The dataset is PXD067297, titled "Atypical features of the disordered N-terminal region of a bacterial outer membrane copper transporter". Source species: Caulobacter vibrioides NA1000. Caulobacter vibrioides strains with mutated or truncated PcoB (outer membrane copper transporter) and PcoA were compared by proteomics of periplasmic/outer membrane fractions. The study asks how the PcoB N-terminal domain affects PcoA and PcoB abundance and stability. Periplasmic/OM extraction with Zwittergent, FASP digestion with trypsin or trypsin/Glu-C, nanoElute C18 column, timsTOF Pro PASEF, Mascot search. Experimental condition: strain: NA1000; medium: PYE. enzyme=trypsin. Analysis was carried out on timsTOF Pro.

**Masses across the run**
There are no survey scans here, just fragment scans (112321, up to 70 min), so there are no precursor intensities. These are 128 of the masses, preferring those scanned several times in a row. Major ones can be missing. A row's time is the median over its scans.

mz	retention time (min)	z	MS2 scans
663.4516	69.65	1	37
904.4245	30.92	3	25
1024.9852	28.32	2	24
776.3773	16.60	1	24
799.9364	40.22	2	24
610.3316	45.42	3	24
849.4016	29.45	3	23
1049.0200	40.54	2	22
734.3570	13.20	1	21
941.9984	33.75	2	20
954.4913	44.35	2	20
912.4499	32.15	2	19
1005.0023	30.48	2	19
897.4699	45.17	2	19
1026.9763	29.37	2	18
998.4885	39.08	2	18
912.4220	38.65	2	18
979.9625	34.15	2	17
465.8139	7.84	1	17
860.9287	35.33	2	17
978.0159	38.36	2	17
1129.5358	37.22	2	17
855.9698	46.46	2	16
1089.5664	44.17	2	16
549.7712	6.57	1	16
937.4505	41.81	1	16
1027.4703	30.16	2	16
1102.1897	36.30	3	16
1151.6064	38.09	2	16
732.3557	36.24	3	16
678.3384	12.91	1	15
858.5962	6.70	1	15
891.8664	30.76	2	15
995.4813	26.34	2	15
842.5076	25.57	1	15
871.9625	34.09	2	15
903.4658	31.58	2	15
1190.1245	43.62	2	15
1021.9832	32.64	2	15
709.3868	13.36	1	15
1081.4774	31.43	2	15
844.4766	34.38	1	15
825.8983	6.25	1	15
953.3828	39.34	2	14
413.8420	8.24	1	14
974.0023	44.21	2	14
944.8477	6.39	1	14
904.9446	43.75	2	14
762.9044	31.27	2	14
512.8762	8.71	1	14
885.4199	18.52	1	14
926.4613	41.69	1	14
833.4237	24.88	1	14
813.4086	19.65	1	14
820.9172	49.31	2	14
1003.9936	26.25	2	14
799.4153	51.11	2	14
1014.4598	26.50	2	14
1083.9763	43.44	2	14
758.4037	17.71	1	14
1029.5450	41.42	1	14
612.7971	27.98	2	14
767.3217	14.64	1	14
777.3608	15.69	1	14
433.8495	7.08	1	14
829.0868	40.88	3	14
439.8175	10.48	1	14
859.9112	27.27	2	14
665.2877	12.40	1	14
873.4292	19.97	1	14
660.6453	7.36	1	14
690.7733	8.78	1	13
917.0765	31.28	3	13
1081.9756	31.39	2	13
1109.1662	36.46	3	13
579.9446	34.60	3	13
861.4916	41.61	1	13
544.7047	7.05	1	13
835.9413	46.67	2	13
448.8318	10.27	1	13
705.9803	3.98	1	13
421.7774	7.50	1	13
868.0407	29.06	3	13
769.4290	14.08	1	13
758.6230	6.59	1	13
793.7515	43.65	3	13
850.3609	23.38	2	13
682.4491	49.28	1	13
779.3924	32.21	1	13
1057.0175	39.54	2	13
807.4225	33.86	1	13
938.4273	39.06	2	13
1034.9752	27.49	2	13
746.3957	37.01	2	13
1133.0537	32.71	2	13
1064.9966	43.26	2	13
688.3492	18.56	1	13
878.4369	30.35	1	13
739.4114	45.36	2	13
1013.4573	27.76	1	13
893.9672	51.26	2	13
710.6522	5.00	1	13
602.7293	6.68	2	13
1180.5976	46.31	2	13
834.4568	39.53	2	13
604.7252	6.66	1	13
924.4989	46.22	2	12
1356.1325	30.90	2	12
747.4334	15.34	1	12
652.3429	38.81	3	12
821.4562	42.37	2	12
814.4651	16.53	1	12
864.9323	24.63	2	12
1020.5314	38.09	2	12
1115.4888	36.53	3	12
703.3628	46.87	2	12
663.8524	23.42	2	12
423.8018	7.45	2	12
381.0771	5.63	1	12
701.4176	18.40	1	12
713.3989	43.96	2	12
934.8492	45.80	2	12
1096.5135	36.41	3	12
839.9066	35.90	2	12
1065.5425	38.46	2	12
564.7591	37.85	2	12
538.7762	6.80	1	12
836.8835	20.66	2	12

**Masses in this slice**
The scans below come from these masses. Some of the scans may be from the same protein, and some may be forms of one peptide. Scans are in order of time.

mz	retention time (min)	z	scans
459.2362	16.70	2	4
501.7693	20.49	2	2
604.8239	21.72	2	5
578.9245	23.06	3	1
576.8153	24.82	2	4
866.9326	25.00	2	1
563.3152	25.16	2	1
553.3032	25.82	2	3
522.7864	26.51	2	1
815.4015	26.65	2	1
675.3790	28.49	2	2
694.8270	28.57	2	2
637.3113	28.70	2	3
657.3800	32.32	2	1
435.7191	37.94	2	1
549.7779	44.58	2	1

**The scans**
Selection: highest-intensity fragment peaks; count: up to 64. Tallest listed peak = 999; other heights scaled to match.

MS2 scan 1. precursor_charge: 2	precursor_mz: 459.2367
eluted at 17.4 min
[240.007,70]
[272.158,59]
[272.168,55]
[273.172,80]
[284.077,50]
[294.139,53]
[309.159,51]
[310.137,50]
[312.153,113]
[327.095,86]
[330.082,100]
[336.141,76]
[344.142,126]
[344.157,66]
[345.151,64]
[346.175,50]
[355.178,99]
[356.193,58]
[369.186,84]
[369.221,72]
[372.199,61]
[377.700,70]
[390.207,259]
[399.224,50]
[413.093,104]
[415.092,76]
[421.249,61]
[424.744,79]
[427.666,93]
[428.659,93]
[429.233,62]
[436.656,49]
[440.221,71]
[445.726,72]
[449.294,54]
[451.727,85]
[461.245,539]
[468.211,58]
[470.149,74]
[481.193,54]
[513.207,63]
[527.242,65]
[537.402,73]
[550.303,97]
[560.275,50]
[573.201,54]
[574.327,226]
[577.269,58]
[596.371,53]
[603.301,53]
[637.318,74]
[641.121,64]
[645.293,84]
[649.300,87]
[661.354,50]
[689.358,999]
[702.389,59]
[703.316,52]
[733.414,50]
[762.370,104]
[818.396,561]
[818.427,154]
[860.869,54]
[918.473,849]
Likeliest peptide: VEDLAGTGR [0.99]
Source protein: Cobalt-zinc-cadmium resistance protein czcC (CCNA_02471, A0A0H3CAK6)
Fragment ions: 390.207 is y4; 461.245 is y5; 574.327 is y6; 689.358 is y7; 818.396 is y8; 344.142 is b3; 372.199 is y4-18

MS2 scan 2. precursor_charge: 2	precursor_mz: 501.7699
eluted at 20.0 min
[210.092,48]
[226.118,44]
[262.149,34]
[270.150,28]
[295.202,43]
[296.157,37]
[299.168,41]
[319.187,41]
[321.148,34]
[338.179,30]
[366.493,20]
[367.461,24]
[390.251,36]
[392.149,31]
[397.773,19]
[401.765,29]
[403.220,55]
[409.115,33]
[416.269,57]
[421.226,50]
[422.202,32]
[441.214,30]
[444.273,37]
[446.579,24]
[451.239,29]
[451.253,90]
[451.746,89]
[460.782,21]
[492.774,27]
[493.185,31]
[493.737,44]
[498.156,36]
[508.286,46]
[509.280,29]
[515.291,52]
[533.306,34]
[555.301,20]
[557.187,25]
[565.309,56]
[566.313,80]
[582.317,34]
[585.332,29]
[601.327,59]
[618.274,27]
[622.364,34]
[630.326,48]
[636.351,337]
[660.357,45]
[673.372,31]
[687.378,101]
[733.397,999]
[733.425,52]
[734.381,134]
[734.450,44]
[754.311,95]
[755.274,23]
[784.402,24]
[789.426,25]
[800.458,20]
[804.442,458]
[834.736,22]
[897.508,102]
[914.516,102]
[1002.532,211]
Likeliest peptide: TPAPAGAVYR [0.99]
Source protein: PiuB-related membrane protein (CCNA_03616, A0A0H3CDU1)
Fragment ions: 338.179 is y2; 508.286 is y4; 565.309 is y5; 636.351 is y6; 733.397 is y7; 804.442 is y8; 451.253 is y9^2; 270.150 is b3; 492.774 is precursor-18^2; 226.118 is internal-PAG

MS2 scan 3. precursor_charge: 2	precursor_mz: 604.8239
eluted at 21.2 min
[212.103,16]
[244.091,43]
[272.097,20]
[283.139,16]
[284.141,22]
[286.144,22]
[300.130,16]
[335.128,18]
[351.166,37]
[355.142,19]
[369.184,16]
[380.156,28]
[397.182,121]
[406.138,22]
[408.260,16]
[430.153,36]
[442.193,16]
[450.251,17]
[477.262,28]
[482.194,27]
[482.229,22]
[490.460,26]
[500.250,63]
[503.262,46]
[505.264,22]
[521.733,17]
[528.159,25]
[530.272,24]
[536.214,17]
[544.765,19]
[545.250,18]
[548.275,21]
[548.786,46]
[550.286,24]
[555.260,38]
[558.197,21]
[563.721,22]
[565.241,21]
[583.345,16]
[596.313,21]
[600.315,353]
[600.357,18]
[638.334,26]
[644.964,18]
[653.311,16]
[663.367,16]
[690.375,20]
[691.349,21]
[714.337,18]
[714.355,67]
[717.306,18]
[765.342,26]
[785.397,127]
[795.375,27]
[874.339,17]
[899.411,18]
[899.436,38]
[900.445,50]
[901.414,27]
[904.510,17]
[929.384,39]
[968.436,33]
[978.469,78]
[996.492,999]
Likeliest peptide: IVPNANPPVC(cam)K [0.99]
Source protein: Translation initiation factor IF-3 (infC, B8H312)
Fragment ions: 503.262 is y4; 600.315 is y5; 714.355 is y6; 785.397 is y7; 899.436 is y8; 996.492 is y9; 548.275 is y10^2; 596.313 is precursor-17^2; 212.103 is internal-PN; 283.139 is internal-PNA; 300.130 is internal-NAN; 397.182 is internal-PNAN

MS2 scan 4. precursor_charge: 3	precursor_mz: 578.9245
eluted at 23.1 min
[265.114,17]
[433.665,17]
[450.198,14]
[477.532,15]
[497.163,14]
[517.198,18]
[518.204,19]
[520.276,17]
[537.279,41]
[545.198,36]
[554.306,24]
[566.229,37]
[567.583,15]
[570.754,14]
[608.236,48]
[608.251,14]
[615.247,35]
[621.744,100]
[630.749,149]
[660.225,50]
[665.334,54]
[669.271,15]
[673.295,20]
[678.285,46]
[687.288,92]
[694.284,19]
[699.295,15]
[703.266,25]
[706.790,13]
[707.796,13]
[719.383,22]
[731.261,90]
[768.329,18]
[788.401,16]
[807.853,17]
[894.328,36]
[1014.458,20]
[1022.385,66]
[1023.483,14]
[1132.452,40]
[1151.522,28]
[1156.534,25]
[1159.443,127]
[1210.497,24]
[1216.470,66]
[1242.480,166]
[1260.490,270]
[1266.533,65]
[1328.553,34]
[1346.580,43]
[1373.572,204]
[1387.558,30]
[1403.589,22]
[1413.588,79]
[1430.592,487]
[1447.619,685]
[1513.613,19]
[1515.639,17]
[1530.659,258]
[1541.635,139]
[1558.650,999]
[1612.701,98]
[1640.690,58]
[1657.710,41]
Likeliest peptide: no reliable match

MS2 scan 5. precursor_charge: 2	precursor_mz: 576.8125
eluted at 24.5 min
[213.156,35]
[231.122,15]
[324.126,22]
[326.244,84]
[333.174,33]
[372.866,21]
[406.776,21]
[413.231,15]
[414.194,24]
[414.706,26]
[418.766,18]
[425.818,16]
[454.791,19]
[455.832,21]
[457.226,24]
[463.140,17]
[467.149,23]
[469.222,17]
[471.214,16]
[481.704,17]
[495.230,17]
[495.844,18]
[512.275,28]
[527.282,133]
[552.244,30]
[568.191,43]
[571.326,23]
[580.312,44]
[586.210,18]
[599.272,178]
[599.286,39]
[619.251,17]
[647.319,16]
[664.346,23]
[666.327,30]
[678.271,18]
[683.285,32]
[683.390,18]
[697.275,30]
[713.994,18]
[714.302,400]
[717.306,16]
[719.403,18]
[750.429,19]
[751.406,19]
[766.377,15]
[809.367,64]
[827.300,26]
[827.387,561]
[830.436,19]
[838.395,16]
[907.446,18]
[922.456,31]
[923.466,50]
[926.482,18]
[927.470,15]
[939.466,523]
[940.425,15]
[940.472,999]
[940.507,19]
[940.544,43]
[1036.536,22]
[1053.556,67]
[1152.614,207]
Likeliest peptide: VLLIDQ(deam)HGEK [0.90]
Source protein: Translation initiation factor IF-3 (infC, B8H312)
Fragment ions: 333.174 is y3; 599.272 is y5; 714.302 is y6; 827.387 is y7; 414.194 is y7^2; 940.472 is y8; 1053.556 is y9; 527.282 is y9^2; 213.156 is b2; 326.244 is b3; 683.390 is b6; 697.275 is y6-17; 809.367 is y7-18; 922.456 is y8-18; 1036.536 is y9-17; 1152.614 is precursor; 324.126 is internal-Q(deam)HG

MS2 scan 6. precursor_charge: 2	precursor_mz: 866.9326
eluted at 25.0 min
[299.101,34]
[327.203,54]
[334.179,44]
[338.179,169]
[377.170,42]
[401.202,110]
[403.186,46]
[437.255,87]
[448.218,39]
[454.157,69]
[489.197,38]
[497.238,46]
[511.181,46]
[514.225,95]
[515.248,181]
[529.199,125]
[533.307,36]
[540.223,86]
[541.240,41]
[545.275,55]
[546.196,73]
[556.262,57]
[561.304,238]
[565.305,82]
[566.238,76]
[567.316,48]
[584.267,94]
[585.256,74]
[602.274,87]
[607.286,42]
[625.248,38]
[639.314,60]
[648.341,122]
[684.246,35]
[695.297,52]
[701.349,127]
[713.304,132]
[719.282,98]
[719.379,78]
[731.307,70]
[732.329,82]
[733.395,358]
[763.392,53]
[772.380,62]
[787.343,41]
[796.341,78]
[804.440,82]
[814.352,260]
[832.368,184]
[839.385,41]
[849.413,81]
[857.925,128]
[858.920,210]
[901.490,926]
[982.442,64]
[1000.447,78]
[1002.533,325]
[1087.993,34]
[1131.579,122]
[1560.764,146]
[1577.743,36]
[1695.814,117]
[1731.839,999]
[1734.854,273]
Compared with scan 2, this peptide measures about 730.33 Da heavier. Recurring here: that scan's y2, y5, y7 and y8.
Likeliest peptide: TAIDNSETPAPAGAVYR [0.99]
Source protein: PiuB-related membrane protein (CCNA_03616, A0A0H3CDU1)
Fragment ions: 338.179 is y2; 437.255 is y3; 565.305 is y5; 733.395 is y7; 804.440 is y8; 901.490 is y9; 1002.533 is y10; 1131.579 is y11; 1560.764 is y15; 401.202 is b4; 515.248 is b5; 602.274 is b6; 731.307 is b7; 832.368 is b8; 1000.447 is b10; 772.380 is y15-17^2; 497.238 is b5-18; 584.267 is b6-18; 585.256 is b6-17; 713.304 is b7-18; 814.352 is b8-18; 982.442 is b10-18; 857.925 is precursor-18^2

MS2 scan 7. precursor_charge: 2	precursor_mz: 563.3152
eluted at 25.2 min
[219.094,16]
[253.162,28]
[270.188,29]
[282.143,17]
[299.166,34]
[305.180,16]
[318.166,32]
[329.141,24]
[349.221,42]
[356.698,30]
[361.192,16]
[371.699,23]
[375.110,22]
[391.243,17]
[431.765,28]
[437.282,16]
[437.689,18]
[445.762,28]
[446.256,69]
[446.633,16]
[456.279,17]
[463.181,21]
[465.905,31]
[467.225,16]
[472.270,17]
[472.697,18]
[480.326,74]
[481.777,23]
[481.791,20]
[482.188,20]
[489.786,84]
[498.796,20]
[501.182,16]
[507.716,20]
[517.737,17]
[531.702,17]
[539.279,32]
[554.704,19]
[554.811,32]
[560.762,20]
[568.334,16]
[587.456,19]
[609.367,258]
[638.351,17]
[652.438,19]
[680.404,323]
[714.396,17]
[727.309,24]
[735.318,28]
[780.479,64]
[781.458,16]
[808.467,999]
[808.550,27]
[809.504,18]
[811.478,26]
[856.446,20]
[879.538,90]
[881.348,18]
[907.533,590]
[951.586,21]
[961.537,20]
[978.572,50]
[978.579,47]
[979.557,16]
Likeliest peptide: LRPIEAQVAE [0.99]
Source protein: Acyl-CoA dehydrogenase, short-chain specific (CCNA_00436, A0A0H3C4N6)
Fragment ions: 219.094 is y2; 318.166 is y3; 856.446 is y8; 270.188 is b2; 480.326 is b4; 609.367 is b5; 680.404 is b6; 808.467 is b7; 907.533 is b8; 978.572 is b9; 489.786 is b9^2; 253.162 is b2-17; 445.762 is b8-17^2; 961.537 is b9-17; 879.538 is a8; 554.811 is precursor-17^2; 329.141 is internal-EAQ; 539.279 is internal-PIEAQ; 638.351 is internal-PIEAQV

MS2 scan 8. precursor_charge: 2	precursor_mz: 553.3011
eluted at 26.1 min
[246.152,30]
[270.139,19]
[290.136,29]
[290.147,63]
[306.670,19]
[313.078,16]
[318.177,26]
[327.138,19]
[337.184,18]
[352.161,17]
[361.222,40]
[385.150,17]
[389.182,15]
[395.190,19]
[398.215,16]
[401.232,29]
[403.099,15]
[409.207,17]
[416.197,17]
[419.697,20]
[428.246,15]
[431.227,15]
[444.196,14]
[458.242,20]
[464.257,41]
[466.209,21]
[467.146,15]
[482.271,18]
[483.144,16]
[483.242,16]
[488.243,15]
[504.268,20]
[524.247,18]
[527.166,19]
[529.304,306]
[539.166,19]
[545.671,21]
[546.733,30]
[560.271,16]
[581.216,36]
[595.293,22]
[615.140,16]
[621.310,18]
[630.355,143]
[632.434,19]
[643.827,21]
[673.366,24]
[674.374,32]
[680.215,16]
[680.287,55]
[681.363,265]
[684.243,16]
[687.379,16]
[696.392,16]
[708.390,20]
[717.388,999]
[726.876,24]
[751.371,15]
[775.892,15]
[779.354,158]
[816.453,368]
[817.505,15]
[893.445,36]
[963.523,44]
Likeliest peptide: AAFVSTPSVAR [0.99]
Source protein: GntR-family transcriptional regulator (CCNA_01854, A0A0H3C8C4)
Fragment ions: 246.152 is y2; 529.304 is y5; 630.355 is y6; 717.388 is y7; 816.453 is y8; 963.523 is y9; 482.271 is y9^2; 290.147 is b3; 458.242 is b5-18; 318.177 is internal-AFV

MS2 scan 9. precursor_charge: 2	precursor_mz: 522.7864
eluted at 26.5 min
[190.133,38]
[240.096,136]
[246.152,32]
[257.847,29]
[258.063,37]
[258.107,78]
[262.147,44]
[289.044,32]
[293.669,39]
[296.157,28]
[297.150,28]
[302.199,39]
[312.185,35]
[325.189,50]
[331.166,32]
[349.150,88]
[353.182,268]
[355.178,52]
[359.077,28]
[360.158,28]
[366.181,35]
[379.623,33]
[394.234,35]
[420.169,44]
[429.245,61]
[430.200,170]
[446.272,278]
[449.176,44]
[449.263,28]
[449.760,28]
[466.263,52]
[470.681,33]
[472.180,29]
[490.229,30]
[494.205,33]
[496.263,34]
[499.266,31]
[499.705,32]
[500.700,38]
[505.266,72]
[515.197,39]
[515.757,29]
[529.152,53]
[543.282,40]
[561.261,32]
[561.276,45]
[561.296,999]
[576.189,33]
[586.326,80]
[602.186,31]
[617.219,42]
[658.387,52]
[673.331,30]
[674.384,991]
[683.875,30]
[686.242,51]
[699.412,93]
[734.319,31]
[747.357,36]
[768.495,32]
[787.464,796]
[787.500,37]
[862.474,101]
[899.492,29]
Likeliest peptide: EQLIDTVAR [0.99]
Source protein: Acyl-CoA dehydrogenase, short-chain specific (CCNA_00436, A0A0H3C4N6)
Fragment ions: 246.152 is y2; 446.272 is y4; 561.296 is y5; 674.384 is y6; 787.464 is y7; 394.234 is y7^2; 258.107 is b2; 429.245 is y4-17; 543.282 is y5-18; 449.263 is y8-18^2; 240.096 is b2-18; 353.182 is b3-18; 466.263 is b4-18

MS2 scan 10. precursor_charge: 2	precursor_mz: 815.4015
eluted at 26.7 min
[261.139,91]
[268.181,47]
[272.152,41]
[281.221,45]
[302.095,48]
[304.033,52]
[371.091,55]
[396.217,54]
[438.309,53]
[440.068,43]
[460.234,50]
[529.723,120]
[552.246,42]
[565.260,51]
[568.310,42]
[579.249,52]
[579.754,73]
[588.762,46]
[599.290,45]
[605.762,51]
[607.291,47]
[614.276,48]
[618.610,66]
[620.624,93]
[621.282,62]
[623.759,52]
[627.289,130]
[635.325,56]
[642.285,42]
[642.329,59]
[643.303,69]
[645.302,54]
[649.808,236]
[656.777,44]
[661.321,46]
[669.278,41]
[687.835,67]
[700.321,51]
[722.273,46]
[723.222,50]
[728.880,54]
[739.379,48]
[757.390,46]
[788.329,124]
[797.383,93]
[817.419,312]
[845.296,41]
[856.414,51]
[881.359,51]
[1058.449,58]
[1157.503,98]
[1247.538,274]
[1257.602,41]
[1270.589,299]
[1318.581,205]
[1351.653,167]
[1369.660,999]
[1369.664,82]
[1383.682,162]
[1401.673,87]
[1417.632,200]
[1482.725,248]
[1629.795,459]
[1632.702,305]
Likeliest peptide: LVVATSDRPEDDAIE [0.99]
Source protein: SpsF-related cytidylyltransferase (CCNA_02946, A0A0H3CBW8)
Fragment ions: 788.329 is y7; 1247.538 is y11; 1318.581 is y12; 1417.632 is y13; 649.808 is b12^2; 1369.660 is b13; 1482.725 is b14; 700.321 is y13-18^2; 1351.653 is b13-18; 1629.795 is precursor

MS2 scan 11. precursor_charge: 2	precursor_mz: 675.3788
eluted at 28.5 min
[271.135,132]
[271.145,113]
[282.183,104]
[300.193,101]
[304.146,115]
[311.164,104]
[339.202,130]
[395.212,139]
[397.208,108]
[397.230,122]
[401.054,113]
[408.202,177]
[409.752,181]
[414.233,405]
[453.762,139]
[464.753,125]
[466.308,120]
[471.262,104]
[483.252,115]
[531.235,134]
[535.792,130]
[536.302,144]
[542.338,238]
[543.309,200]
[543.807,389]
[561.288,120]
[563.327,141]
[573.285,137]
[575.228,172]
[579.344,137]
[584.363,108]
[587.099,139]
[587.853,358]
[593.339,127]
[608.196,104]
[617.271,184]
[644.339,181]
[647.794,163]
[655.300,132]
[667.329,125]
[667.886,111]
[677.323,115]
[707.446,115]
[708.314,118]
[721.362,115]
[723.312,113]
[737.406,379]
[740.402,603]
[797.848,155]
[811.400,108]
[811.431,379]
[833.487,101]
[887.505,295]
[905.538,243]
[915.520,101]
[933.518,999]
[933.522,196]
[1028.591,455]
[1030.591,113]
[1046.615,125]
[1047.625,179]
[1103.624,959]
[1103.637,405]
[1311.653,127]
Likeliest peptide: QAAVRPNPVIGVE [0.65]; alternatively other [0.35]
Source protein: Cobalt-zinc-cadmium resistance protein czcC (CCNA_02471, A0A0H3CAK6), if the peptide is right
Fragment ions: 304.146 is y3; 271.145 is b3; 737.406 is b7; 933.522 is b9; 1046.615 is b10; 1103.637 is b11; 915.520 is b9-18; 1028.591 is b10-18; 543.309 is b11-18^2; 543.807 is b11-17^2; 593.339 is b12-17^2; 905.538 is a9

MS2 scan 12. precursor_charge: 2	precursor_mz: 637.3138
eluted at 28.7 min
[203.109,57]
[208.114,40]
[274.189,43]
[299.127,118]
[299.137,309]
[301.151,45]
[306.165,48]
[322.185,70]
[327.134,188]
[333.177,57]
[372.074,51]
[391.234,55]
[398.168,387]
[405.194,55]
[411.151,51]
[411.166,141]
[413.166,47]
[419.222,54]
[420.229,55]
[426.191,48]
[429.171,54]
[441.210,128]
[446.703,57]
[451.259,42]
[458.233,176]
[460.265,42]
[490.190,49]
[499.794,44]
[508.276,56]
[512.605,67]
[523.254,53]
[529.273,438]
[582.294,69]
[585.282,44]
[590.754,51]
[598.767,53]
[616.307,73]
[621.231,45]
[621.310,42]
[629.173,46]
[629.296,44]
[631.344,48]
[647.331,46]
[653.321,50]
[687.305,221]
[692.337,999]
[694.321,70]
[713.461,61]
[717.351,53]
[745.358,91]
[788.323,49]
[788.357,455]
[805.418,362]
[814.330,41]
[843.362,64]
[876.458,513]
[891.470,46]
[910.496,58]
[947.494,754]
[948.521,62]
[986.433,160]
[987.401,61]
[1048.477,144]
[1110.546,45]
Likeliest peptide: YYAALYAPADR [0.99]
Source protein: GntR-family transcriptional regulator (CCNA_01854, A0A0H3C8C4)
Fragment ions: 458.233 is y4; 529.273 is y5; 692.337 is y6; 805.418 is y7; 876.458 is y8; 947.494 is y9; 1110.546 is y10; 327.134 is b2; 398.168 is b3; 582.294 is b5; 745.358 is b6; 441.210 is y4-17; 299.137 is a2

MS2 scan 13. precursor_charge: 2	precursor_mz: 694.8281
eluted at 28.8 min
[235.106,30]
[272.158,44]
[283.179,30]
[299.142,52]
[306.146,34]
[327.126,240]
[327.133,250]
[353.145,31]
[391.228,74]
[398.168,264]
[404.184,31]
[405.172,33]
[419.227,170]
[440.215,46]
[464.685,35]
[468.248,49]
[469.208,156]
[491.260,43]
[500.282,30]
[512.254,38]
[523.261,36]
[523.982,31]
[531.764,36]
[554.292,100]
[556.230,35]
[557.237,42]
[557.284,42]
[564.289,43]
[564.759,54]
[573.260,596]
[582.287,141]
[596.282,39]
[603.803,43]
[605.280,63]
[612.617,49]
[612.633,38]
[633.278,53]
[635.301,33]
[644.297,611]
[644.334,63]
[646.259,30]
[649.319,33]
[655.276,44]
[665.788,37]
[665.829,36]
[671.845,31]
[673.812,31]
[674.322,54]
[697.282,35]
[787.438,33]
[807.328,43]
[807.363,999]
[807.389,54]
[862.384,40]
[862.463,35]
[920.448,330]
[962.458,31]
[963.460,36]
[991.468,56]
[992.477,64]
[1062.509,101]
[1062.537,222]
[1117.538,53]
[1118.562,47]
Against scan 12, the neutral mass is about 115.03 Da heavier. Shared peaks include scan 12's b2, b3 and b5. Moved by the same mass: scan 12's y4 to 573.260 (y5 here), y5 to 644.297 (y6 here), y6 to 807.363 (y7 here), y7 to 920.448 (y8 here), y8 to 991.468 (y9 here).
Likeliest peptide: YYAALYAPADRD [0.99]
Source protein: GntR-family transcriptional regulator (CCNA_01854, A0A0H3C8C4)
Fragment ions: 405.172 is y3; 573.260 is y5; 644.297 is y6; 807.363 is y7; 404.184 is y7^2; 920.448 is y8; 991.468 is y9; 1062.509 is y10; 531.764 is y10^2; 327.133 is b2; 398.168 is b3; 469.208 is b4; 582.287 is b5; 556.230 is y5-17; 564.289 is b5-18; 299.142 is a2; 554.292 is a5; 235.106 is internal-YA; 306.146 is internal-YAA; 419.227 is internal-YAAL; 992.477 is y9 iso1

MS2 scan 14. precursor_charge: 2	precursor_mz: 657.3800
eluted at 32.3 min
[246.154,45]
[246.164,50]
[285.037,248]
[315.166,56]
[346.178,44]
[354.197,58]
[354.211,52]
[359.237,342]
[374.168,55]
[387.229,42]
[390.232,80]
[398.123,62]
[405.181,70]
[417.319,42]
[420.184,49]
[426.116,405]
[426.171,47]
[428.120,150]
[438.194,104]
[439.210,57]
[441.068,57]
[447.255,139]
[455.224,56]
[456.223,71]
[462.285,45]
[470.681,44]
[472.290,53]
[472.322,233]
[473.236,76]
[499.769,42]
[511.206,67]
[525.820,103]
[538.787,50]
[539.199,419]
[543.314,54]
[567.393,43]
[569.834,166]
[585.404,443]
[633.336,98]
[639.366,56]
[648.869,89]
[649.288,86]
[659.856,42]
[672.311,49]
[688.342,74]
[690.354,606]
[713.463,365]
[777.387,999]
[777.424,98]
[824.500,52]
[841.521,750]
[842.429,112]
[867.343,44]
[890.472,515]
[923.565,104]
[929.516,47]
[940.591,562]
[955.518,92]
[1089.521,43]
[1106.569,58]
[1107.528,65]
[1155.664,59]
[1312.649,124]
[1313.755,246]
Likeliest peptide: GTSQVQQLIIAR [0.99]
Source protein: Acyl-CoA dehydrogenase, short-chain specific (CCNA_00436, A0A0H3C4N6)
Fragment ions: 246.154 is y2; 359.237 is y3; 472.322 is y4; 585.404 is y5; 713.463 is y6; 841.521 is y7; 940.591 is y8; 1155.664 is y10; 374.168 is b4; 473.236 is b5; 842.429 is b8; 955.518 is b9; 824.500 is y7-17; 923.565 is y8-17; 462.285 is y8-17^2; 569.834 is y10-17^2; 455.224 is b5-18; 648.869 is precursor-17^2; 1313.755 is precursor; 315.166 is internal-SQV

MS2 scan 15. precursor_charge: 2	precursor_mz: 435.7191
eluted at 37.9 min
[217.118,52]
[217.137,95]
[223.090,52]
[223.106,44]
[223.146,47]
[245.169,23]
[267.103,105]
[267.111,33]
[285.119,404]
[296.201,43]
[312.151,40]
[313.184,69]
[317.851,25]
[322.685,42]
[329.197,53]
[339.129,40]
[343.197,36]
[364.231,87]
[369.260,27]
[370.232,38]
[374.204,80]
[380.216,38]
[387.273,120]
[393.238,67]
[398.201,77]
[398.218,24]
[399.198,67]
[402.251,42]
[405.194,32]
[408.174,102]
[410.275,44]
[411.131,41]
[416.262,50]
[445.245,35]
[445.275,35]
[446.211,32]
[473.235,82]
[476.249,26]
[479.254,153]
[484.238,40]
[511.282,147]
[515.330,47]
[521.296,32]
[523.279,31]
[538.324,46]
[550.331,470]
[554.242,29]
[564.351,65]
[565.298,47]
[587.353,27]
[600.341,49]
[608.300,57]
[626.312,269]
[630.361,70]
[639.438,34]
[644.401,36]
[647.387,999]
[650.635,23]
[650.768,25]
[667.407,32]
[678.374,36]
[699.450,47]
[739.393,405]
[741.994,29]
Likeliest peptide: MLDLLHE [0.99]
Source protein: Cobalt-zinc-cadmium resistance protein czcC (CCNA_02471, A0A0H3CAK6)
Fragment ions: 285.119 is y2; 398.201 is y3; 511.282 is y4; 626.312 is y5; 739.393 is y6; 473.235 is b4; 267.111 is y2-18; 608.300 is y5-18; 217.137 is a2; 445.245 is a4; 364.231 is internal-LLH

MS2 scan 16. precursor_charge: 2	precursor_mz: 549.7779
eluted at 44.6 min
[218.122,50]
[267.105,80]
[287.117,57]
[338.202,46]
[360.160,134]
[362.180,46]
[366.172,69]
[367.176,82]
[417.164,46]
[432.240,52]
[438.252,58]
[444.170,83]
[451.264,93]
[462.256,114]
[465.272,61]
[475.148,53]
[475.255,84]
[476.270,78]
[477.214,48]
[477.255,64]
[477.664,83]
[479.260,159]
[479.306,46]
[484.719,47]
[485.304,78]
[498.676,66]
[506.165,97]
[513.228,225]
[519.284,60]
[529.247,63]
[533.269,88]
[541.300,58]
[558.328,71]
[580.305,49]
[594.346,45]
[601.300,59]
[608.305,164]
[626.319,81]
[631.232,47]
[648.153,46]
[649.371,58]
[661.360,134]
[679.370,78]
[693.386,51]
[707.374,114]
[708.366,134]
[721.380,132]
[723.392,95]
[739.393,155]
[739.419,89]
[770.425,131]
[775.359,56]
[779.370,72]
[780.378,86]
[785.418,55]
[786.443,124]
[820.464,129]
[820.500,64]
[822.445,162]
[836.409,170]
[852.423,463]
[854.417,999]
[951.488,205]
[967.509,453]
Against scan 15, the neutral mass is about 228.12 Da heavier. Shifted by that mass: scan 15's y2 to 513.228 (y4 here), y3 to 626.319 (y5 here), y4 to 739.393 (y6 here), y5 to 854.417 (y7 here), y6 to 967.509 (y8 here).
Likeliest peptide: MLDLLHEVE [0.99]
Source protein: Cobalt-zinc-cadmium resistance protein czcC (CCNA_02471, A0A0H3CAK6)
Fragment ions: 513.228 is y4; 626.319 is y5; 739.393 is y6; 854.417 is y7; 967.509 is y8; 360.160 is b3; 723.392 is b6; 852.423 is b7; 951.488 is b8; 608.305 is y5-18; 721.380 is y6-18; 836.409 is y7-18; 475.255 is y8-18^2; 267.105 is internal-HE; 479.260 is internal-DLLH

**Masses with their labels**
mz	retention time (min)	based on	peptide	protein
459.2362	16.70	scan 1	VEDLAGTGR	Cobalt-zinc-cadmium resistance protein czcC (A0A0H3CAK6)
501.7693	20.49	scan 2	TPAPAGAVYR	PiuB-related membrane protein (A0A0H3CDU1)
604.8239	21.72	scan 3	IVPNANPPVC(cam)K	infC
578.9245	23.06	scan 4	unknown	-
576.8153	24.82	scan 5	VLLIDQ(deam)HGEK	infC
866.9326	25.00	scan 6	TAIDNSETPAPAGAVYR	PiuB-related membrane protein (A0A0H3CDU1)
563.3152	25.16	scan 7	LRPIEAQVAE	Acyl-CoA dehydrogenase, short-chain specific (A0A0H3C4N6)
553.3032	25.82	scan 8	AAFVSTPSVAR	GntR-family transcriptional regulator (A0A0H3C8C4)
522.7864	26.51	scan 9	EQLIDTVAR	Acyl-CoA dehydrogenase, short-chain specific (A0A0H3C4N6)
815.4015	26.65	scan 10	LVVATSDRPEDDAIE	SpsF-related cytidylyltransferase (A0A0H3CBW8)
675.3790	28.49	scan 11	QAAVRPNPVIGVE (uncertain)	Cobalt-zinc-cadmium resistance protein czcC (A0A0H3CAK6), if the peptide is right
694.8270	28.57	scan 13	YYAALYAPADRD	GntR-family transcriptional regulator (A0A0H3C8C4)
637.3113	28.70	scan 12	YYAALYAPADR	GntR-family transcriptional regulator (A0A0H3C8C4)
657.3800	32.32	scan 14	GTSQVQQLIIAR	Acyl-CoA dehydrogenase, short-chain specific (A0A0H3C4N6)
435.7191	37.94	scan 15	MLDLLHE	Cobalt-zinc-cadmium resistance protein czcC (A0A0H3CAK6)
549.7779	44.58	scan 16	MLDLLHEVE	Cobalt-zinc-cadmium resistance protein czcC (A0A0H3CAK6)

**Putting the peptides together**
- Scans 1, 15 and 16: 3 peptides of Cobalt-zinc-cadmium resistance protein czcC (CCNA_02471, A0A0H3CAK6). These scans cover residues 77-85 and 130-138 of its 421 residues. Scan 11 may belong here too.
- Scans 2 and 6: 2 peptides of PiuB-related membrane protein (CCNA_03616, A0A0H3CDU1). These scans cover residues 2-18 of its 470 residues.
- Scans 3 and 5: 2 peptides of Translation initiation factor IF-3 (infC, B8H312). These scans cover residues 21-30 and 53-63 of its 173 residues.
- Scans 7, 9 and 14: 3 peptides of Acyl-CoA dehydrogenase, short-chain specific (CCNA_00436, A0A0H3C4N6). These scans cover residues 9-17, 23-32 and 364-375 of its 382 residues.
- Scans 8, 12 and 13: 3 peptides of GntR-family transcriptional regulator (CCNA_01854, A0A0H3C8C4). These scans cover residues 67-77 and 131-142 of its 221 residues.